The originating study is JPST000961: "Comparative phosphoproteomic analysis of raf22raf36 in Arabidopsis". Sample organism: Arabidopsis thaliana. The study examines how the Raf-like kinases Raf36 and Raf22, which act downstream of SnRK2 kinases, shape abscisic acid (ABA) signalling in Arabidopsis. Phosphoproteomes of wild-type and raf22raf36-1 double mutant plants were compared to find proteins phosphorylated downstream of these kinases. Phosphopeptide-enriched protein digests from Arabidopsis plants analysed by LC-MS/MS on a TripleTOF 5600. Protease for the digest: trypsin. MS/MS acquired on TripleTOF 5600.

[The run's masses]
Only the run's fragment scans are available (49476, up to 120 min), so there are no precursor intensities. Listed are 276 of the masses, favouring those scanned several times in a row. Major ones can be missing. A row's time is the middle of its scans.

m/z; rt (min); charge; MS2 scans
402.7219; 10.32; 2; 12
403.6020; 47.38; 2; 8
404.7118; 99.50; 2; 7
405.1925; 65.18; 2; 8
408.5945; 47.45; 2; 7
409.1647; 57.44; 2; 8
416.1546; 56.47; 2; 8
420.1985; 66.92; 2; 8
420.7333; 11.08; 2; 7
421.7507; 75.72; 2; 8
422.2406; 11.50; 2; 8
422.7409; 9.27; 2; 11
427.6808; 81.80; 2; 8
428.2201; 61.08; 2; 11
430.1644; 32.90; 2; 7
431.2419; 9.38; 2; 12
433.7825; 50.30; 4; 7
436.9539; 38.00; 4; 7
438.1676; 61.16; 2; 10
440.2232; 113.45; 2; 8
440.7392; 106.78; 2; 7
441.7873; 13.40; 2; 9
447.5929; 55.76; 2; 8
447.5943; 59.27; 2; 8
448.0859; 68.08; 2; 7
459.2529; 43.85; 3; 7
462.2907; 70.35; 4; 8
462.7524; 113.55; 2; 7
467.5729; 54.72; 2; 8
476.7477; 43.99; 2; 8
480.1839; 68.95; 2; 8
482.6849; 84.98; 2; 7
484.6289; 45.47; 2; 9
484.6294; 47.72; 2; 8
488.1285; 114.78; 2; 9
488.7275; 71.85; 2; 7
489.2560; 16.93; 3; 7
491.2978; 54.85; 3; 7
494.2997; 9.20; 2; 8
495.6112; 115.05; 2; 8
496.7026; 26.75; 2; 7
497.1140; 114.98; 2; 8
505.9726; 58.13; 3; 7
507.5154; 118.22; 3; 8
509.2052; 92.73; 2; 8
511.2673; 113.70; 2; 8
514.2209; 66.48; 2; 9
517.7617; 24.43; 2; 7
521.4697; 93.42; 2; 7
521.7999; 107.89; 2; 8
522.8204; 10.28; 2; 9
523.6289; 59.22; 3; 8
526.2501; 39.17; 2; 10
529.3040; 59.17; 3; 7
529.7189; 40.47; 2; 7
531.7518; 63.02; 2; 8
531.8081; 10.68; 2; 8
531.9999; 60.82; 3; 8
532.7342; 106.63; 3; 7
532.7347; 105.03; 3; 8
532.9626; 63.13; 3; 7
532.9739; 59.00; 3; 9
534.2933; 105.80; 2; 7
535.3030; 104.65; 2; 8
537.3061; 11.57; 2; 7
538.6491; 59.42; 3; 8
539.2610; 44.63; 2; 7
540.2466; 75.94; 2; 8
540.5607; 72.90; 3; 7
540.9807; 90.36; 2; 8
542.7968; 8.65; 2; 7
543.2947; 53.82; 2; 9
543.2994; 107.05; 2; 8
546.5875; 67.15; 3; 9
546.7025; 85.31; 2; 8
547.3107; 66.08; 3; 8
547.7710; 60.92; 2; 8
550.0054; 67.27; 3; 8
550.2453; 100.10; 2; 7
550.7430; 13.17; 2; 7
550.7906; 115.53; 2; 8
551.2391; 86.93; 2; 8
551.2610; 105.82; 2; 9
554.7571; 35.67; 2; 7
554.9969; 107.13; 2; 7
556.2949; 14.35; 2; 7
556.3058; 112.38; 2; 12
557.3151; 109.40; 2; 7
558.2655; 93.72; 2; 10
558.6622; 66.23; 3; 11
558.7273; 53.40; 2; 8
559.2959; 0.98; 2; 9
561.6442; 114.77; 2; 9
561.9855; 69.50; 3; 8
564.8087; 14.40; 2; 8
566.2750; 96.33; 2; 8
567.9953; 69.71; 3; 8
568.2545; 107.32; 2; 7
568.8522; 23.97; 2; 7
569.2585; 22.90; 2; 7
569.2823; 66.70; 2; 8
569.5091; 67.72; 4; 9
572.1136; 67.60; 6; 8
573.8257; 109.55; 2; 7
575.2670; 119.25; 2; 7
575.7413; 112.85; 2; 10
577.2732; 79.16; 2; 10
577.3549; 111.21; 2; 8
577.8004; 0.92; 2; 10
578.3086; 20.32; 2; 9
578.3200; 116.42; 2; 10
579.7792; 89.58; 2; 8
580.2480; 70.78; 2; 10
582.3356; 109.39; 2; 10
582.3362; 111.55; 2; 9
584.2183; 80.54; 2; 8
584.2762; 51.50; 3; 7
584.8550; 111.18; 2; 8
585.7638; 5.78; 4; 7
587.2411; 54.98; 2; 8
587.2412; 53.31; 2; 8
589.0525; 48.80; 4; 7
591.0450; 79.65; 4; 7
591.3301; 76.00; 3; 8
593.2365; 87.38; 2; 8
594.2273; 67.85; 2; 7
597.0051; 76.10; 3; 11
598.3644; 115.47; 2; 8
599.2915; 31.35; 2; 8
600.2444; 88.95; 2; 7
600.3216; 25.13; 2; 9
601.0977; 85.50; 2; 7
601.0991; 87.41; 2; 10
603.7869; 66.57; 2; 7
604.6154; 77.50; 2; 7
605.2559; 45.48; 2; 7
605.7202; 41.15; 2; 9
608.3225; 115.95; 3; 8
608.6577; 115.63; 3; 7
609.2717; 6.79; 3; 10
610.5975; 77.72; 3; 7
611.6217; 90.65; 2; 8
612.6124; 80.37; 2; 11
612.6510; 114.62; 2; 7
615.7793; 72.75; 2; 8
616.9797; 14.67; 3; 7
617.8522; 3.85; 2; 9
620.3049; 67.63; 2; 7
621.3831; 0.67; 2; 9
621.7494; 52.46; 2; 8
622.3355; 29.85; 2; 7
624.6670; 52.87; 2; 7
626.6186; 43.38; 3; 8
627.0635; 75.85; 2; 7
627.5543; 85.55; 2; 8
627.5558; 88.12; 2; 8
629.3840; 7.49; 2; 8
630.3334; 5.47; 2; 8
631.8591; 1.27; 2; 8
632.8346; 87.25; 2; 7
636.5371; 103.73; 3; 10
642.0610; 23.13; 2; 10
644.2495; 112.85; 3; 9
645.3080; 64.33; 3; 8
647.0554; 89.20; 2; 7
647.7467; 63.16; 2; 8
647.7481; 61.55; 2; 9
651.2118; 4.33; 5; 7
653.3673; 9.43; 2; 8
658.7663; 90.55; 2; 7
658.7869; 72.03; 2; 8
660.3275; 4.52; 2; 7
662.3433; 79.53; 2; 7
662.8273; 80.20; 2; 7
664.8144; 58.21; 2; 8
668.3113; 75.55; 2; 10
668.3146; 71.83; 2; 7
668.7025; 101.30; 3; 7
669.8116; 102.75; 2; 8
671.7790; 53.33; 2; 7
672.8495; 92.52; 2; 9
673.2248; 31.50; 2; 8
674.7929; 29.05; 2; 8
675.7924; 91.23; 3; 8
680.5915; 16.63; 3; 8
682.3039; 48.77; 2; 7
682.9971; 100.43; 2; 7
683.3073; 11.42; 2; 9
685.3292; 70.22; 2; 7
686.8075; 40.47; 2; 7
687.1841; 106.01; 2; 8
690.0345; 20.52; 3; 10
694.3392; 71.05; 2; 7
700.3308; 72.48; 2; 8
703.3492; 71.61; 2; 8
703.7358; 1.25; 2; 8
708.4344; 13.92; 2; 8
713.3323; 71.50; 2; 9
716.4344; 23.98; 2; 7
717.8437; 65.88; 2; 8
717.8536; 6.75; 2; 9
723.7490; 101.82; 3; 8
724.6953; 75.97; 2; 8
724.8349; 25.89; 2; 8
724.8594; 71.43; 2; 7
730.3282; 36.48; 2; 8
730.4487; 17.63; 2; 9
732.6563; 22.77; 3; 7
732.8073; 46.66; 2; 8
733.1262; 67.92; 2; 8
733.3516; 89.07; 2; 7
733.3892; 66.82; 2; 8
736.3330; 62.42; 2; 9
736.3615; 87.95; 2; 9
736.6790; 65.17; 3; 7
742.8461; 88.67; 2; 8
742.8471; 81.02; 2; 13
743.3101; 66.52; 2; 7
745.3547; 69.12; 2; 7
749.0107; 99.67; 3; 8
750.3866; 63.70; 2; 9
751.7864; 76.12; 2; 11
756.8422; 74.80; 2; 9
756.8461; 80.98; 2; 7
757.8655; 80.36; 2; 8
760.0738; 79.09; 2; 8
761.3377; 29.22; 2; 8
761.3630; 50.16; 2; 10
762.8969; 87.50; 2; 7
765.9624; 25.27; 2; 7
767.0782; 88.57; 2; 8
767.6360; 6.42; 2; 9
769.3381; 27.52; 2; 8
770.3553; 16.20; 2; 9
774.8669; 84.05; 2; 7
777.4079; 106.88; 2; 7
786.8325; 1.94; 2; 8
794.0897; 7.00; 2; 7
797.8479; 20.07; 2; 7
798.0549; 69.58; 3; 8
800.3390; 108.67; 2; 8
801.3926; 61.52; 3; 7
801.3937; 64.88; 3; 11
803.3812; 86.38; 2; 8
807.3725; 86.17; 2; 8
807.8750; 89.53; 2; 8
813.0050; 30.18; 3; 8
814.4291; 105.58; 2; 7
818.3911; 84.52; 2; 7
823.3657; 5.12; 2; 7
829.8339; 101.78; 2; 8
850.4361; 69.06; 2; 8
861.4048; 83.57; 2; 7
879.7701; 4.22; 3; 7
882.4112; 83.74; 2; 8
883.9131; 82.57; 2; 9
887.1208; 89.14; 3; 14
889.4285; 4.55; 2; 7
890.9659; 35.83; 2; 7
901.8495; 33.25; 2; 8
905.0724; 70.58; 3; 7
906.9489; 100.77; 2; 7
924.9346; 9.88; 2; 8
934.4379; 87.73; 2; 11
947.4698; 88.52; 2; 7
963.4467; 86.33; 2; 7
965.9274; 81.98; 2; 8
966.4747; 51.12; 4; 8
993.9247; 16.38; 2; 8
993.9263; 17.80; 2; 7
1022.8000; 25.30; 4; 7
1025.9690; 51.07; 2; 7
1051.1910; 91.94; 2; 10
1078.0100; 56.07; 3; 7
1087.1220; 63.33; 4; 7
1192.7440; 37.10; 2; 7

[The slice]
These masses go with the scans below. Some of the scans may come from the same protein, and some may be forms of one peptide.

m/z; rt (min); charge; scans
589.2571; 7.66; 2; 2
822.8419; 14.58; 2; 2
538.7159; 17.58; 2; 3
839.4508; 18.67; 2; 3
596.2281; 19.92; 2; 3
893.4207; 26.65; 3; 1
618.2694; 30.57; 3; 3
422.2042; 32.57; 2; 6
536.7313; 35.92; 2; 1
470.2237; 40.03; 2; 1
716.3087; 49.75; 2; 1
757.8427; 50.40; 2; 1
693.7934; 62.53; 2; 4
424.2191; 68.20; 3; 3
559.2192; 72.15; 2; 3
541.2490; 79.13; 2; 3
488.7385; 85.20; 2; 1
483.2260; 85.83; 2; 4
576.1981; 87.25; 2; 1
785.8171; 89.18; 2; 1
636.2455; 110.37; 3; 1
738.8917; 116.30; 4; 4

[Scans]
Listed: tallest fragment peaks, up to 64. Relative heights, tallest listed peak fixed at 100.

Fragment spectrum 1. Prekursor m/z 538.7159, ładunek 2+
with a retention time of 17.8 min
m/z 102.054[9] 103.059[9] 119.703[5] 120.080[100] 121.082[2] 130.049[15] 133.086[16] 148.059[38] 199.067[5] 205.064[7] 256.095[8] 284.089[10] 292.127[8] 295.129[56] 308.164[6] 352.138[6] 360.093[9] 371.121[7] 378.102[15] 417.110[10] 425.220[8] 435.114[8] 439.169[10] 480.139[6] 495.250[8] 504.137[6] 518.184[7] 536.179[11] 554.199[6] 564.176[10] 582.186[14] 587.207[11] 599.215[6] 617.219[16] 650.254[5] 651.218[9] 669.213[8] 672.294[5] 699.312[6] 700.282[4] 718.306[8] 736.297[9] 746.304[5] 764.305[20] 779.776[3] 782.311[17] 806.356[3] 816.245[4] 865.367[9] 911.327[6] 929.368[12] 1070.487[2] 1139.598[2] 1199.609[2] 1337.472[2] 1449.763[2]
ID: DDM(+15.99)GFSLFE
P(correct): 99%
From: Large ribosomal subunit protein P2z (RPP2A, P51407) (or a close relative)
Fragment annotation:
imm E	102.054
imm F	120.080
imm F isotope	121.082
y(1)-H2O	130.049
y(1)	148.059
int. M(+15.99)G	205.064
int. GFS	292.127
y(2)	295.129
b(4)-CH4SO	371.121
b(3)	378.102
b(4)-H2O	417.110
b(4)	435.114
y(4)	495.250
b(5)-CH4SO	518.184
b(5)-H2O	564.176
b(5)	582.186
b(6)-H2O	651.218
b(6)	669.213
b(7)-CH4SO	718.306
b(7)-H2O	764.305
b(7)	782.311
b(8)-CH4SO	865.367
b(8)	929.368

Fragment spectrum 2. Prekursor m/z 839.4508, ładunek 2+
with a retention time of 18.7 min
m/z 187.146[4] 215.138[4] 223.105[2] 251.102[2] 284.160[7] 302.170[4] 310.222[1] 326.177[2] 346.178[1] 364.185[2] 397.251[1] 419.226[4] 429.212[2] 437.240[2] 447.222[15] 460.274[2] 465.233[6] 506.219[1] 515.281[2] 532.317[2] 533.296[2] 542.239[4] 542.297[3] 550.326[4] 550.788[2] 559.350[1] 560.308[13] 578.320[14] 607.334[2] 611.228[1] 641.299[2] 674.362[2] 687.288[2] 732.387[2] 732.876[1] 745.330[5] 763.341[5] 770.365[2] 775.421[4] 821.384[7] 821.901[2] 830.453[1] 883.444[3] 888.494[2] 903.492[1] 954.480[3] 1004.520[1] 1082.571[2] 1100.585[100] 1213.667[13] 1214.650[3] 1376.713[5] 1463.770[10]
ID: TLSYLPDLTDVELAK
P(correct): 99%
From: Ribulose bisphosphate carboxylase small subunit 1B, chloroplastic (RBCS-1B, P10796)
Fragment annotation:
a(2)	187.146
b(2)	215.138
int. SY-CO	223.105
int. SY	251.102
b(3)-H2O	284.160
b(3)	302.170
int. LSY-H2O	346.178
int. LSY	364.185
a(4)	437.240
b(4)-H2O	447.222
y(4)	460.274
b(4)	465.233
y(10)++	550.788
y(5)	559.350
b(5)-H2O	560.308
b(5)	578.320
y(11)++	607.334
y(6)	674.362
y(13)++	732.387
y(7)	775.421
prec-H2O++	830.453
y(8)	888.494
b(8)	903.492
b(9)	1004.520
y(10)-H2O	1082.571
y(10)	1100.585
y(11)	1213.667
y(12)	1376.713
y(13)	1463.770

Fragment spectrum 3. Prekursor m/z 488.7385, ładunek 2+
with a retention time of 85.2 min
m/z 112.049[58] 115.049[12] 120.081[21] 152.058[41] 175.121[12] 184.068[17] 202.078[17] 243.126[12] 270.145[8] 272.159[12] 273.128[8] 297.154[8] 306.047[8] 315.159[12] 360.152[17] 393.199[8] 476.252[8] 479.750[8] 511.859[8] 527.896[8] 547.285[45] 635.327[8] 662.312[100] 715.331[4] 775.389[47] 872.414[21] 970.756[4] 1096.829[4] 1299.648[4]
ID: NSIDAVSDR
P(correct): 99%
From: Argininosuccinate lyase, chloroplastic (At5g10920, Q9LEU8)
Fragment annotation:
y(1)	175.121
b(3)-H2O	297.154
y(3)-NH3	360.152
y(4)	476.252
y(5)	547.285
y(6)	662.312
y(7)	775.389

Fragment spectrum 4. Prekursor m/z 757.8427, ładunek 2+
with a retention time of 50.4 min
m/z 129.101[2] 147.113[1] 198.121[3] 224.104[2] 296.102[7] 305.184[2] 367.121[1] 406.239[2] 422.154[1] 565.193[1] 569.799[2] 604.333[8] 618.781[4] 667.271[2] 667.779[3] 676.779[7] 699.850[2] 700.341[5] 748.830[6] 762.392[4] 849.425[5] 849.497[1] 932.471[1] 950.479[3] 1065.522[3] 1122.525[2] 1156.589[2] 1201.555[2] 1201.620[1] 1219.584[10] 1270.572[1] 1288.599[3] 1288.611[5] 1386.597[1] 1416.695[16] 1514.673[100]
ID: KS(+79.97)PGDTSGTPTTGTK
P(correct): 99%
From: Protein SHORT ROOT IN SALT MEDIUM 1 (RSA1, F4IS91)
Fragment annotation:
y(1)-H2O	129.101
y(1)	147.113
b(2)-H3PO4	198.121
b(2)	296.102
y(3)	305.184
b(5)	565.193
y(6)	604.333
prec-H2O++	748.830
y(8)	762.392
y(9)	849.425
y(10)-H2O	932.471
y(10)	950.479
y(11)	1065.522
y(12)	1122.525
y(13)-H2O	1201.555
y(13)	1219.584
b(14)-H3PO4	1270.572
y(14)-H3PO4	1288.599
y(14)	1386.597
prec	1514.673

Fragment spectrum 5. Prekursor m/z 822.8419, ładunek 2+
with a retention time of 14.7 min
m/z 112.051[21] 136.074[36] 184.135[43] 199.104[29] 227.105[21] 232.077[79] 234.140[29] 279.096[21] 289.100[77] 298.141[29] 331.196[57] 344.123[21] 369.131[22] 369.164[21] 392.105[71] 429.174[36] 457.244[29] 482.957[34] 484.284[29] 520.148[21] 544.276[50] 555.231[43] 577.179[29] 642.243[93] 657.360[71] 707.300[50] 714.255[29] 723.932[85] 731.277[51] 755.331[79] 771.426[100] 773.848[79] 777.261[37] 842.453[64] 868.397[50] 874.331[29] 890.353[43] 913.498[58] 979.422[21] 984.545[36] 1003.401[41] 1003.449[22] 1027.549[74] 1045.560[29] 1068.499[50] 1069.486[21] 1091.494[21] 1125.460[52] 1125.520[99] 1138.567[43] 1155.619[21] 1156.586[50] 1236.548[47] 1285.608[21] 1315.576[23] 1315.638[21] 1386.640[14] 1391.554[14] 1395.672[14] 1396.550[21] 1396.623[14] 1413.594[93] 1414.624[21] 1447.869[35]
ID: AC(+57.02)C(+57.02)QGAEILSGS(+79.97)PSK
P(correct): 95%
From: Glutathione gamma-glutamylcysteinyltransferase 1 (PCS1, Q9S7Z3)
Fragment annotation:
b(2)	232.077
y(2)	234.140
y(3)	331.196
y(7)-H2O++	369.164
b(3)	392.105
y(5)-H3PO4	457.244
y(6)-H3PO4	544.276
b(5)	577.179
y(6)	642.243
y(7)-H3PO4	657.360
y(13)++	707.300
y(7)	755.331
prec-H3PO4++	773.848
b(7)	777.261
b(8)	890.353
b(9)	1003.449
y(11)-H3PO4	1027.549
y(10)	1068.499
y(11)	1125.520
y(12)-H3PO4	1155.619
y(12)-NH3	1236.548
y(13)-H3PO4	1315.638
y(13)	1413.594

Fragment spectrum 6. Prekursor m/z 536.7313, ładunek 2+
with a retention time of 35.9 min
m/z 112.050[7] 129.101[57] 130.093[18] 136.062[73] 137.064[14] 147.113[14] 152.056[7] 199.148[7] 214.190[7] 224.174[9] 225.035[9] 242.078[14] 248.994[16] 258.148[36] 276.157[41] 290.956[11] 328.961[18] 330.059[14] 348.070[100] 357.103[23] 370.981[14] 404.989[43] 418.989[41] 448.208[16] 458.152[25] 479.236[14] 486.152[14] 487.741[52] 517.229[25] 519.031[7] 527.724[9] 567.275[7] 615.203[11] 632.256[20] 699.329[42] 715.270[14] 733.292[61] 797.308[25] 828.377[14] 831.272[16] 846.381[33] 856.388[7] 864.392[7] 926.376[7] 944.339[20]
ID: KLTDS(+79.97)GDEK
P(correct): 99%
From: At5g46840 (MZA15.26, Q9LUK6)
Fragment annotation:
y(1)-H2O	129.101
y(1)	147.113
a(2)	214.190
b(2)-H2O	224.174
y(2)-H2O	258.148
y(2)	276.157
y(6)-NH3++	357.103
y(4)	448.208
prec-H3PO4++	487.741
y(5)-H3PO4	517.229
prec-H2O++	527.724
y(5)	615.203
y(6)-H3PO4	632.256
b(7)-H3PO4	699.329
y(7)-H3PO4	733.292
b(7)	797.308
b(8)-H3PO4	828.377
y(7)	831.272
y(8)-H3PO4	846.381

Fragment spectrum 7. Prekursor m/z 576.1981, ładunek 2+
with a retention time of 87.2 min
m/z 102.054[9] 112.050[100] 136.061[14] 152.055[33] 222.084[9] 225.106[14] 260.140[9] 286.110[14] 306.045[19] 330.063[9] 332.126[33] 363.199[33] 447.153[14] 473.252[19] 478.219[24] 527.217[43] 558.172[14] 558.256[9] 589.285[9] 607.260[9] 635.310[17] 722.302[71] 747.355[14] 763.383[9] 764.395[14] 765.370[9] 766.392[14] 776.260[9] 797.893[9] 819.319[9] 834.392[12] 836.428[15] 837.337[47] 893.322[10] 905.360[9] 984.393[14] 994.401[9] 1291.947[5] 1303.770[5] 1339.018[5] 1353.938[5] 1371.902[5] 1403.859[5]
ID: S(+79.97)FDDEDSTR
P(correct): 99%
From: Protein STRUBBELIG-RECEPTOR FAMILY 6 (SRF6, Q9C8M9)
Fragment annotation:
imm E	102.054
b(3)-H3PO4	332.126
y(3)	363.199
b(4)-H3PO4	447.153
y(4)	478.219
prec-H3PO4++	527.217
y(5)	607.260
y(6)	722.302
y(7)-H2O	819.319
y(7)	837.337
y(8)	984.393

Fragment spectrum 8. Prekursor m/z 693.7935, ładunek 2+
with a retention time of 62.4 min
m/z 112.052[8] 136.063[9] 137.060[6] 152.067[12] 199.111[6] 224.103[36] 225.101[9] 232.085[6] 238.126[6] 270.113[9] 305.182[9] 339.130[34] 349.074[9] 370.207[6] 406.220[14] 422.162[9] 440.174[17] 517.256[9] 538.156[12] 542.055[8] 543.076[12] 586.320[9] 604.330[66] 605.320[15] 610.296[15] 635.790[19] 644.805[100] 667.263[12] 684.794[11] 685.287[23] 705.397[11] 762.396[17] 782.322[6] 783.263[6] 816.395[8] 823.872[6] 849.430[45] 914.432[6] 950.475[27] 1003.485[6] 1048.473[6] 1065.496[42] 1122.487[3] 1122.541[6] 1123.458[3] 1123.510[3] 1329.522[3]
Against scan 4, this peptide measures about 128.10 Da lighter. The peaks in common include that scan's y(3), y(6), y(8), y(9), y(10) and y(12).
ID: S(+79.97)PGDTSGTPTTGTK
P(correct): 99%
From: Protein SHORT ROOT IN SALT MEDIUM 1 (RSA1, F4IS91)
Fragment annotation:
b(3)-H3PO4	224.103
y(3)	305.182
b(4)-H3PO4	339.130
b(5)-H3PO4	440.174
b(5)	538.156
y(6)-H2O	586.320
y(6)	604.330
y(13)++	610.296
prec-H3PO4++	644.805
prec-H2O++	684.794
prec-NH3++	685.287
y(8)	762.396
b(9)-H3PO4	782.322
b(8)	783.263
y(9)	849.430
y(10)	950.475
y(11)-NH3	1048.473
y(11)	1065.496
y(12)	1122.541

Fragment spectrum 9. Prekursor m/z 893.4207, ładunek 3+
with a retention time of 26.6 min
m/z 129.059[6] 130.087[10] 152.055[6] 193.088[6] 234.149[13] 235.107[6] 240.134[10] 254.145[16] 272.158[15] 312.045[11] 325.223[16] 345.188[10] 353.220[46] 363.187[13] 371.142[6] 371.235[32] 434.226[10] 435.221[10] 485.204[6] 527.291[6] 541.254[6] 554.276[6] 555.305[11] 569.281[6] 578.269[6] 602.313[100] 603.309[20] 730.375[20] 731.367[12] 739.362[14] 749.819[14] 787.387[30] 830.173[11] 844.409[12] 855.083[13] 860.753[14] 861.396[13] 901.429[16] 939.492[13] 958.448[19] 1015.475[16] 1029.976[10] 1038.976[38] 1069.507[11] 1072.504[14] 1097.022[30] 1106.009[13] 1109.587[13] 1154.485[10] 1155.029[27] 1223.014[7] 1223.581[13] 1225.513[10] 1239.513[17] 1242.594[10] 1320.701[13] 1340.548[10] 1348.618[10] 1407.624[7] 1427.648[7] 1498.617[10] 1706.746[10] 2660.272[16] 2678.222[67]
ID: LASVPSGGGGGVAVASATS(+79.97)GGGGGGGAPAAESK
P(correct): 80%
Could also be: LASVPSGGGGGVAVASAT(+79.97)SGGGGGGGAPAAESK (15%)
From: Large ribosomal subunit protein P2z (RPP2A, P51407)
Fragment annotation, assuming the first:
y(1)-NH3	130.087
y(2)	234.149
int. APA	240.134
b(3)	272.158
b(4)-H2O	353.220
y(3)	363.187
b(4)	371.235
y(4)	434.226
b(6)	555.305
y(6)	602.313
y(8)	730.375
y(18)++	749.819
y(9)	787.387
y(10)	844.409
prec-H3PO4+++	860.753
y(11)	901.429
b(12)	939.492
y(12)	958.448
y(13)	1015.475
y(14)	1072.504
y(28)++	1106.009
b(14)	1109.587
y(15)	1239.513
y(16)-H3PO4	1242.594
b(17)-H2O	1320.701
y(16)	1340.548
y(18)	1498.617

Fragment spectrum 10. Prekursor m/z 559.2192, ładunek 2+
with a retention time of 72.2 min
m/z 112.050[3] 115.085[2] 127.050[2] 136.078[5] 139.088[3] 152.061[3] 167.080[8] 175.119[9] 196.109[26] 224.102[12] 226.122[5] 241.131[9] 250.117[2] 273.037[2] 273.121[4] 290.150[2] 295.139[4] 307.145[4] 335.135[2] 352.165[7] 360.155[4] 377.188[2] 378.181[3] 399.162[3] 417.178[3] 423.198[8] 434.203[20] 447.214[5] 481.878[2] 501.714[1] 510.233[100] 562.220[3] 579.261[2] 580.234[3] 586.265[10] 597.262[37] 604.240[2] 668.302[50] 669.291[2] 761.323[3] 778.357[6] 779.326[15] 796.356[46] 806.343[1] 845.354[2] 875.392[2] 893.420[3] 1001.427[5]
ID: GS(+79.97)PQAYGSDR
P(correct): 99%
From: CCHC-type domain-containing protein (C24_LOCUS16492, A0A5S9XNB9)
Fragment annotation:
b(2)-H3PO4	127.050
imm Y	136.078
y(1)	175.119
b(3)-H3PO4	224.102
int. PQ	226.122
y(2)-NH3	273.121
y(2)	290.150
b(4)-H3PO4	352.165
y(3)-NH3	360.155
y(3)	377.188
y(4)-NH3	417.178
b(5)-H3PO4	423.198
y(4)	434.203
y(8)++	447.214
prec-H3PO4++	510.233
y(5)-H2O	579.261
y(5)-NH3	580.234
b(6)-H3PO4	586.265
y(5)	597.262
y(6)	668.302
y(7)-H2O	778.357
y(7)-NH3	779.326
y(7)	796.356
b(9)-H3PO4	845.354
y(8)-H2O	875.392
y(8)	893.420

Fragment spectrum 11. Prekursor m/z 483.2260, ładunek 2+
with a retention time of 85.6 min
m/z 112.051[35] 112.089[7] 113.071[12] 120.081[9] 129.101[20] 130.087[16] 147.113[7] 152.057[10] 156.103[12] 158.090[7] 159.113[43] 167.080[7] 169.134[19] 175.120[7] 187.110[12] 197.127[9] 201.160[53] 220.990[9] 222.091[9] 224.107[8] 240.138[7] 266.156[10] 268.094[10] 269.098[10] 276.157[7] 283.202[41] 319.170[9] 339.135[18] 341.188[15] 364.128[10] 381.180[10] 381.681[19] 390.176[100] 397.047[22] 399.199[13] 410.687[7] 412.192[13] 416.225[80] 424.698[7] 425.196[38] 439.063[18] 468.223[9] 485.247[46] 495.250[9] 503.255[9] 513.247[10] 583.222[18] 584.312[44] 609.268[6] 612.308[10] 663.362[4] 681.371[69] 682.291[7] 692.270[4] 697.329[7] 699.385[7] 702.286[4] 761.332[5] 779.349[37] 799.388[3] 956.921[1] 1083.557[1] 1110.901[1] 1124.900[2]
ID: SVPVS(+79.97)PGSR
P(correct): 99%
From: 187-kDa microtubule-associated protein AIR9 (AIR9, F4IIU4)
Fragment annotation:
y(1)-NH3	158.090
a(2)	159.113
int. VP-CO	169.134
y(1)	175.120
b(2)	187.110
int. VP	197.127
y(3)	319.170
y(7)-H3PO4++	341.188
int. PVS(+79.97)	364.128
y(7)++	390.176
y(4)-NH3	399.199
y(4)	416.225
y(5)-H3PO4	485.247
y(5)	583.222
y(6)-H3PO4	584.312
y(7)-H3PO4	681.371
y(6)	682.291
y(7)-H2O	761.332
y(7)	779.349

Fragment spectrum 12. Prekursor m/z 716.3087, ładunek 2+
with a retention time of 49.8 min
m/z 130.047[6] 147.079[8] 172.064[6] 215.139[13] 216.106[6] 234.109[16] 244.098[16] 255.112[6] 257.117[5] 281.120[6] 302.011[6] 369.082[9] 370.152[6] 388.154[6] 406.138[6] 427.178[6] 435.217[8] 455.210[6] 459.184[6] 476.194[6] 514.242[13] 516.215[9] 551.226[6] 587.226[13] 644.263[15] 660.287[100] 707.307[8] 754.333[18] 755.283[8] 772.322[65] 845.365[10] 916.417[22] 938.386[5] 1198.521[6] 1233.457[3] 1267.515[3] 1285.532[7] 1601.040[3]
ID: DGAGSQAGQPSNQSQ
P(correct): 99%
From: Uncharacterized protein F15D2.27 (F15D2.27, Q9C7R5)
Fragment annotation:
y(1)	147.079
y(2)	234.109
b(5)	388.154
y(4)-NH3	459.184
b(6)	516.215
b(8)	644.263
y(6)	660.287
prec-H2O++	707.307
b(9)-NH3	755.283
b(9)	772.322
y(8)	845.365
y(9)	916.417
b(11)-H2O	938.386
b(13)	1198.521
b(14)-H2O	1267.515
b(14)	1285.532

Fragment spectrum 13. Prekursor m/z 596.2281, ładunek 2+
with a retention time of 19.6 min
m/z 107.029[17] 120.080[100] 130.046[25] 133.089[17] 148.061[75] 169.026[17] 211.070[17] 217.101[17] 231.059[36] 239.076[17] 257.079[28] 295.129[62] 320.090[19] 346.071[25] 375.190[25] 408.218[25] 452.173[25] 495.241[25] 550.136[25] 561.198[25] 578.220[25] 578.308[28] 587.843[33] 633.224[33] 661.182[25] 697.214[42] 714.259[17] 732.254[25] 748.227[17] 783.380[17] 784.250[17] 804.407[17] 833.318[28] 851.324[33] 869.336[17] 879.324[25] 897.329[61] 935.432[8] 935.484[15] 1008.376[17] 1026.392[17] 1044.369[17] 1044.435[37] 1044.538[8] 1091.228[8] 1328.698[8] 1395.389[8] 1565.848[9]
Relative to scan 1, the neutral mass is about 115.02 Da heavier. Recurring here: that scan's y(1), y(2) and y(4). Shifted by that mass: that scan's b(4) to 550.136 (b(5) here), b(5) to 697.214 (b(6) here), b(6) to 784.250 (b(7) here), b(7) to 897.329 (b(8) here).
ID: DDDM(+15.99)GFSLFE
P(correct): 99%
From: Large ribosomal subunit protein P2z (RPP2A, P51407) (or a close relative)
Fragment annotation:
imm F	120.080
y(1)	148.061
b(2)	231.059
y(2)	295.129
int. DM(+15.99)G	320.090
y(3)	408.218
y(4)	495.241
b(5)	550.136
b(6)	697.214
b(7)	784.250
a(8)	869.336
b(8)-H2O	879.324
b(8)	897.329
b(9)-H2O	1026.392

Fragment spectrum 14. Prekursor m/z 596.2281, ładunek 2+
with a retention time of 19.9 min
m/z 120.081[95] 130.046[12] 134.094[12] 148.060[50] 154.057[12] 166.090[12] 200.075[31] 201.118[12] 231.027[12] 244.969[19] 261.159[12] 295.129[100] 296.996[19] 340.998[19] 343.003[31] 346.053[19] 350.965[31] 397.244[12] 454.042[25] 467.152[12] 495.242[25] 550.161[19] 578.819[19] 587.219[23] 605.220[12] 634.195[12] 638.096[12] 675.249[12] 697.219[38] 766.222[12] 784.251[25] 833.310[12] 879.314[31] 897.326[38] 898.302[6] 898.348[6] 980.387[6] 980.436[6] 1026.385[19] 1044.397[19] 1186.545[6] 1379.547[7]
Same precursor as scan 13 and at about the same time. Recurring here: scan 13's b(6), b(7), b(8), y(1), y(2) and y(4).
ID: DDDM(+15.99)GFSLFE
P(correct): 55%
From: Large ribosomal subunit protein P2z (RPP2A, P51407) (or a close relative), if the peptide is right
Fragment annotation:
imm F	120.081
y(1)	148.060
int. LF	261.159
y(2)	295.129
y(4)	495.242
prec-H2O++	587.219
b(6)	697.219
b(7)-H2O	766.222
b(7)	784.251
b(8)-H2O	879.314
b(8)	897.326
b(9)-H2O	1026.385
b(9)	1044.397

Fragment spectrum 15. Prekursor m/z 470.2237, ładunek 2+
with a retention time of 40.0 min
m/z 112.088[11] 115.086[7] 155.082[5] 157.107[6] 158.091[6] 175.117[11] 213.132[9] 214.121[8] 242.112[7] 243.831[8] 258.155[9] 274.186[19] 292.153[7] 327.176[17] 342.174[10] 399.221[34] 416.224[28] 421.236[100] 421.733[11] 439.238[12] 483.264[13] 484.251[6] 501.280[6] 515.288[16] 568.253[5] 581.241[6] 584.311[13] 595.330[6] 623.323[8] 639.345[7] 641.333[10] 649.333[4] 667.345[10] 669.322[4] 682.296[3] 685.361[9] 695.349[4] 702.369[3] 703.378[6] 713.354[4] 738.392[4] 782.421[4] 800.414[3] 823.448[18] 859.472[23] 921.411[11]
ID: RTS(+79.97)VGPSR
P(correct): 99%
From: CCHC-type domain-containing protein (C24_LOCUS16492, A0A5S9XNB9)
Fragment annotation:
imm R-NH3	112.088
int. GP	155.082
y(1)-H2O	157.107
y(1)-NH3	158.091
y(1)	175.117
int. GPS	242.112
b(2)	258.155
b(3)-H3PO4	327.176
y(3)-NH3	342.174
y(4)	416.224
prec-H3PO4++	421.236
b(5)-H3PO4	483.264
y(5)	515.288
b(5)	581.241
y(6)-H3PO4	584.311
b(7)-H3PO4	667.345
y(6)	682.296
y(7)-H3PO4	685.361

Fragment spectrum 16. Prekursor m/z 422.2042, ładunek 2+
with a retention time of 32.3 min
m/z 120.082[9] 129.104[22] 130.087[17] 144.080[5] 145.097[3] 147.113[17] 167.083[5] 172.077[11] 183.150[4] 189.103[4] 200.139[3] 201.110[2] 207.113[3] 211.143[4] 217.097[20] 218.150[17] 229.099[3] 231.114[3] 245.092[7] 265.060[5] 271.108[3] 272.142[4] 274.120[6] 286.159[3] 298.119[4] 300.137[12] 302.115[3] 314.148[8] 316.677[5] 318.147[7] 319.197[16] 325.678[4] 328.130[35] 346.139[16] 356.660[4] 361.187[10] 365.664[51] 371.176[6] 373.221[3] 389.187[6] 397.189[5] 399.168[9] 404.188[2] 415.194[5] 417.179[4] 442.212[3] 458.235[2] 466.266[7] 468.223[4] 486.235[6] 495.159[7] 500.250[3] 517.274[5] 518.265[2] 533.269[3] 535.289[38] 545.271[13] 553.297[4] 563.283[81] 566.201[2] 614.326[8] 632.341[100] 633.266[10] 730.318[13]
ID: LPS(+79.97)FTAK
P(correct): 99%
From: Plant intracellular Ras-group-related LRR protein 9 (PIRL9, Q8VYG9) (or a close relative)
Fragment annotation:
imm F	120.082
y(1)-H2O	129.104
y(1)-NH3	130.087
y(1)	147.113
a(2)	183.150
y(2)-H2O	200.139
b(2)	211.143
y(2)	218.150
int. PS(+79.97)	265.060
y(6)-H3PO4++	316.677
y(3)	319.197
y(6)-H2O++	356.660
y(6)++	365.664
y(4)	466.266
y(5)-H3PO4	535.289
y(6)-H3PO4	632.341
y(5)	633.266
y(6)	730.318

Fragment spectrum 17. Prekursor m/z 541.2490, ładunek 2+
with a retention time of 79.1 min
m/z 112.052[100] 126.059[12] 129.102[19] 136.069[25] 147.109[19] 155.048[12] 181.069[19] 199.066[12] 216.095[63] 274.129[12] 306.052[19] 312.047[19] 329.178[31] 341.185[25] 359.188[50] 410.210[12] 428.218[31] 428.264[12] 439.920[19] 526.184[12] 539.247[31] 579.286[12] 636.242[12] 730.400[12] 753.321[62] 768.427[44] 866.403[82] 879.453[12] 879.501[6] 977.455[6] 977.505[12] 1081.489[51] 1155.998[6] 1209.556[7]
ID: SQIVQS(+79.97)PDK
P(correct): 99%
From: Kinetochore protein NUF2 homolog (NUF2, Q8RXJ0)
Fragment annotation:
y(1)-H2O	129.102
y(1)	147.109
b(2)-NH3	199.066
b(2)	216.095
b(3)	329.178
y(3)	359.188
y(4)	526.184
y(5)-H2O	636.242
y(6)	753.321
y(7)-H3PO4	768.427
y(7)	866.403

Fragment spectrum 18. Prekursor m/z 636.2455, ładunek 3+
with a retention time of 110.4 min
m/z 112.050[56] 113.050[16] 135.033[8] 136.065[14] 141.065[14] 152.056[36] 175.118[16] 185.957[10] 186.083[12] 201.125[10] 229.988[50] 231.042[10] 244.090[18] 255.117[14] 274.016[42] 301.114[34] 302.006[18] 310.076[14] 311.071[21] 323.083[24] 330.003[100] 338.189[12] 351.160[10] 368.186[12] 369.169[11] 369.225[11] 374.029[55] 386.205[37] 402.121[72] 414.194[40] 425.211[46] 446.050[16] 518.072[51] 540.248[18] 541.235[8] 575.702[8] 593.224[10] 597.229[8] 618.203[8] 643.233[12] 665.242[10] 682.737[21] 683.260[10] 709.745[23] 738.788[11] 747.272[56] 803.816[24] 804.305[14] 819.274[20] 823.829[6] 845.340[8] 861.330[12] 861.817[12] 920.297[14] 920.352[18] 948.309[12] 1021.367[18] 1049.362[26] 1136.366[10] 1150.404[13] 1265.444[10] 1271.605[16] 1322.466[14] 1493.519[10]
ID: GGADLGNGDTTC(+305.07)DSYR
P(correct): 90%
From: Myrosinase 2 (TGG2, Q9C5C2)
Fragment annotation:
y(1)	175.118
int. GAD	244.090
b(4)	301.114
y(2)	338.189
a(5)	386.205
b(5)	414.194
y(3)	425.211
y(4)	540.248
y(7)++	575.702
y(10)-H2O++	709.745
y(11)++	747.272
y(12)++	803.816
y(13)++	861.330
y(5)	948.309
y(6)	1049.362
y(7)	1150.404
y(8)	1265.444
y(9)	1322.466
y(11)	1493.519

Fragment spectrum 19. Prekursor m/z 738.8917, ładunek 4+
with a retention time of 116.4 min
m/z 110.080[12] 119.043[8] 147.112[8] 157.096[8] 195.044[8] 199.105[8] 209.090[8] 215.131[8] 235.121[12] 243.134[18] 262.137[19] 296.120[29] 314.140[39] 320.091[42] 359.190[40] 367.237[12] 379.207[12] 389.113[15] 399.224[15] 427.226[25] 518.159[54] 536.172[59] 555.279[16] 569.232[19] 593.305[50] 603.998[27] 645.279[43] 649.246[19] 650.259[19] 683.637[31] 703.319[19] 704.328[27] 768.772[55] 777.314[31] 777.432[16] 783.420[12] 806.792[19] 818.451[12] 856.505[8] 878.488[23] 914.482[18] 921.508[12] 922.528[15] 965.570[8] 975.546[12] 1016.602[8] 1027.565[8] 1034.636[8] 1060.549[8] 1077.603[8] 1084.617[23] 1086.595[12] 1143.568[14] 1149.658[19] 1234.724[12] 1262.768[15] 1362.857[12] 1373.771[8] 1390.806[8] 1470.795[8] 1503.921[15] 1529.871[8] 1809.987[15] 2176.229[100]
ID: C(+47.98)APSEIQPLRPELSLSVGIHAIPHPDK
P(correct): 85%
From: Probable protein phosphatase 2C 26 (At2g30170, O64730)
Fragment annotation:
y(1)	147.112
int. VG	157.096
a(2)	195.044
int. PH	235.121
int. EI	243.134
y(2)	262.137
b(3)	320.091
y(3)	359.190
int. GIHA	379.207
b(4)-H2O	389.113
b(5)-H2O	518.159
b(5)	536.172
int. PSEIQ	555.279
y(5)	593.305
y(17)+++	603.998
b(6)	649.246
y(21)+++	768.772
b(7)	777.314
y(7)	777.432
y(24)+++	878.488
y(8)	914.482
y(9)	1027.565
b(10)	1143.568
y(14)	1470.795
y(17)	1809.987
y(20)	2176.229

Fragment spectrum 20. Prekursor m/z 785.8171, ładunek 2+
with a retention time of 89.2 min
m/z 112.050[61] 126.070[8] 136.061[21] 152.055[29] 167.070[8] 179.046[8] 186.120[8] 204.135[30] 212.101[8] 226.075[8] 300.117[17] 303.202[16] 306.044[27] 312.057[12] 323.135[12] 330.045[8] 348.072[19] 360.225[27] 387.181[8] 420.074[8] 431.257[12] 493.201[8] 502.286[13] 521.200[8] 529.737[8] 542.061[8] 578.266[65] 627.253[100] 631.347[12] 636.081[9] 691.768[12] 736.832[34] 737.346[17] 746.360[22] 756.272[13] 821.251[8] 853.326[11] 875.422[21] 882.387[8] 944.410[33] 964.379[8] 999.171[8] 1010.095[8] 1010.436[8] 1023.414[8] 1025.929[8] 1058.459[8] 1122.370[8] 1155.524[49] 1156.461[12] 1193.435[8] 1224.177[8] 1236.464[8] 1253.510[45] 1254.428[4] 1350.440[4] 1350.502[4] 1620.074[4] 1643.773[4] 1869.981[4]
ID: TSEPNS(+79.97)EDEAAGVGK
P(correct): 99%
From: Serrate RNA effector molecule (SE, Q9ZVD0)
Fragment annotation:
y(2)	204.135
b(3)-H2O	300.117
y(3)	303.202
y(4)	360.225
y(5)	431.257
y(11)-H3PO4++	529.737
y(12)-H3PO4++	578.266
y(12)++	627.253
y(7)	631.347
y(13)++	691.768
prec-H3PO4++	736.832
y(8)	746.360
y(9)	875.422
y(11)-H3PO4	1058.459
b(10)-H2O	1122.370
y(12)-H3PO4	1155.524
y(11)	1156.461
y(12)-NH3	1236.464
y(12)	1253.510

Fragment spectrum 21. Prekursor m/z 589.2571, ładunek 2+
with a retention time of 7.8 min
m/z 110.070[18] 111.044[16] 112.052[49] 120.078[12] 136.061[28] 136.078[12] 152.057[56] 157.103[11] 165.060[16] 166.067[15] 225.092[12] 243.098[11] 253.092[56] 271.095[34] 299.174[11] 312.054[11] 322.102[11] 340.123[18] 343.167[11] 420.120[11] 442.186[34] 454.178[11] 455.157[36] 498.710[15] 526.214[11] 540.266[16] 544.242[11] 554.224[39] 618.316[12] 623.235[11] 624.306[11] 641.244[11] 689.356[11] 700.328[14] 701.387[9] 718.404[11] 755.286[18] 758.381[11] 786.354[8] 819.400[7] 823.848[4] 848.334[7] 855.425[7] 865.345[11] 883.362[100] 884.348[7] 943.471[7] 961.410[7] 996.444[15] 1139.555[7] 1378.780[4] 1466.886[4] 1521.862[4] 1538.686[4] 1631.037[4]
ID: DHSDVSNQLY
P(correct): 99%
From: V-type proton ATPase subunit B3 (VHA-B3, Q8W4E2) (or a close relative)
Fragment annotation:
imm H	110.070
imm Y	136.078
b(2)	253.092
b(3)	340.123
b(8)++	442.186
b(4)	455.157
b(5)	554.224
b(6)-H2O	623.235
y(5)	624.306
b(6)	641.244
b(7)	755.286
b(8)-H2O	865.345
b(8)	883.362
b(9)	996.444

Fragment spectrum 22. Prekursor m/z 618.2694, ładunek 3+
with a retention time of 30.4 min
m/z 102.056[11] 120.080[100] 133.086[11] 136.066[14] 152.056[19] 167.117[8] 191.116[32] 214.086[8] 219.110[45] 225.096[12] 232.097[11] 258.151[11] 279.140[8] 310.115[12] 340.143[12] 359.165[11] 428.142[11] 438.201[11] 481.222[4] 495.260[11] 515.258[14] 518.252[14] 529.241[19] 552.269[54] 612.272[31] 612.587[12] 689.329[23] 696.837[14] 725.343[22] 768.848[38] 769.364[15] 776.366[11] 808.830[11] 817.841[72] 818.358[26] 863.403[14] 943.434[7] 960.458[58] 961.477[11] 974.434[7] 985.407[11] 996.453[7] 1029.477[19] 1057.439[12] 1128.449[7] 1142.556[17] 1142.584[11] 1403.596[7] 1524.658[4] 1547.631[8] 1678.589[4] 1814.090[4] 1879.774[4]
ID: FASGSYLS(+79.97)PSSHGYGQK
P(correct): 98%
From: Protein SHORT ROOT IN SALT MEDIUM 1 (RSA1, F4IS91)
Fragment annotation:
imm F	120.080
a(2)	191.116
b(2)	219.110
int. SH	225.096
y(4)	495.260
y(5)	552.269
prec-H2O+++	612.272
prec-NH3+++	612.587
y(6)	689.329
y(13)-H3PO4++	696.837
y(14)-H3PO4++	725.343
y(15)-H3PO4++	768.848
y(7)	776.366
y(15)-H2O++	808.830
y(15)++	817.841
y(8)	863.403
y(9)-NH3	943.434
y(9)	960.458
y(10)-H3PO4	1029.477
y(11)-H3PO4	1142.556
y(12)	1403.596
y(14)	1547.631

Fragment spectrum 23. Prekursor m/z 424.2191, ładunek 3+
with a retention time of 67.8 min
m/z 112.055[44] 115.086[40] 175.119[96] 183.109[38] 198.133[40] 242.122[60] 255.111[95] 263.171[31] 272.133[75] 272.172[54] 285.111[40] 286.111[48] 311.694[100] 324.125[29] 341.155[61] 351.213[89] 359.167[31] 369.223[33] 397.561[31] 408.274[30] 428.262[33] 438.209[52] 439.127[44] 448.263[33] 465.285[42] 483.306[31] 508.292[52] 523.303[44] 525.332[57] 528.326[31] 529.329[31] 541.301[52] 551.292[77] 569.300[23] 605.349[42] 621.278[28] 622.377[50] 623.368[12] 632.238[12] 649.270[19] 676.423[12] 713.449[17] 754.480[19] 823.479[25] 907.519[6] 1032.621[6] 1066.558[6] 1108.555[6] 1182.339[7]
ID: DRS(+79.97)PLPPPRR
P(correct): 99%
From: Serrate RNA effector molecule (SE, Q9ZVD0)
Fragment annotation:
y(1)	175.119
b(2)-NH3	255.111
y(4)++	263.171
b(2)	272.133
y(5)++	311.694
b(3)-H3PO4	341.155
int. PPR	351.213
b(4)-H3PO4	438.209
b(3)	439.127
int. PPPR	448.263
y(4)-NH3	508.292
y(4)	525.332
y(9)-H3PO4++	529.329
b(5)-H3PO4	551.292
y(9)-H2O++	569.300
y(5)-NH3	605.349
a(5)	621.278
y(5)	622.377
b(5)-NH3	632.238
b(5)	649.270

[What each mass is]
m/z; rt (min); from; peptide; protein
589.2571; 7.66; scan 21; DHSDVSNQLY; VHA-B3 (or a close relative)
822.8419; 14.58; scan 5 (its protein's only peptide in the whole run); AC(+57.02)C(+57.02)QGAEILSGS(+79.97)PSK; PCS1 (rests on one peptide)
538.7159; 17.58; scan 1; DDM(+15.99)GFSLFE; RPP2A (or a close relative)
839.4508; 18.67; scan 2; TLSYLPDLTDVELAK; RBCS-1B
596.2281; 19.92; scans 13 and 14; DDDM(+15.99)GFSLFE; RPP2A (or a close relative)
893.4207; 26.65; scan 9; LASVPSGGGGGVAVASATS(+79.97)GGGGGGGAPAAESK (site uncertain); RPP2A
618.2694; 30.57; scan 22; FASGSYLS(+79.97)PSSHGYGQK; RSA1
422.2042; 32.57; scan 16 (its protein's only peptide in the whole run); LPS(+79.97)FTAK; PIRL9 (or a close relative) (rests on one peptide)
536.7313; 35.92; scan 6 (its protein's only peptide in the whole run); KLTDS(+79.97)GDEK; MZA15.26 (rests on one peptide)
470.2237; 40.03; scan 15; RTS(+79.97)VGPSR; CCHC-type domain-containing protein (A0A5S9XNB9)
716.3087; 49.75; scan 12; DGAGSQAGQPSNQSQ; F15D2.27
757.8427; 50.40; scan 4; KS(+79.97)PGDTSGTPTTGTK; RSA1
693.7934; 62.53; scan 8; S(+79.97)PGDTSGTPTTGTK; RSA1
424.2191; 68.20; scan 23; DRS(+79.97)PLPPPRR; SE
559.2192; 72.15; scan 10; GS(+79.97)PQAYGSDR; CCHC-type domain-containing protein (A0A5S9XNB9)
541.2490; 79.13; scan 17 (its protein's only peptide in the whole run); SQIVQS(+79.97)PDK; NUF2 (rests on one peptide)
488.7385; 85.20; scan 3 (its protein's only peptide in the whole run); NSIDAVSDR; At5g10920 (rests on one peptide)
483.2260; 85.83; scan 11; SVPVS(+79.97)PGSR; AIR9
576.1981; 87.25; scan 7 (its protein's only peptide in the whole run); S(+79.97)FDDEDSTR; SRF6 (rests on one peptide)
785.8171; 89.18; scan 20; TSEPNS(+79.97)EDEAAGVGK; SE
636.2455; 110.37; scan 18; GGADLGNGDTTC(+305.07)DSYR; TGG2
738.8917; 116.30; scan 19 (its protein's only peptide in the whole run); C(+47.98)APSEIQPLRPELSLSVGIHAIPHPDK; At2g30170 (rests on one peptide)

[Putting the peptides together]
- Scans 1, 9 and 13: 3 peptides of Large ribosomal subunit protein P2z (RPP2A, P51407). These scans cover residues 62-94 and 106-115 of its 115 residues. 2 of the peptides could also come from a close relative. Scan 14 may belong here too.
- Scans 4, 8 and 22: 3 peptides of Protein SHORT ROOT IN SALT MEDIUM 1 (RSA1, F4IS91). These scans cover residues 125-141 and 733-747 of its 1340 residues.
- Scans 10 and 15: 2 peptides of CCHC-type domain-containing protein (C24_LOCUS16492, A0A5S9XNB9). These scans cover residues 249-256 and 306-315 of its 528 residues.
- Scans 20 and 23: 2 peptides of Serrate RNA effector molecule (SE, Q9ZVD0). These scans cover residues 74-83 and 294-308 of its 720 residues.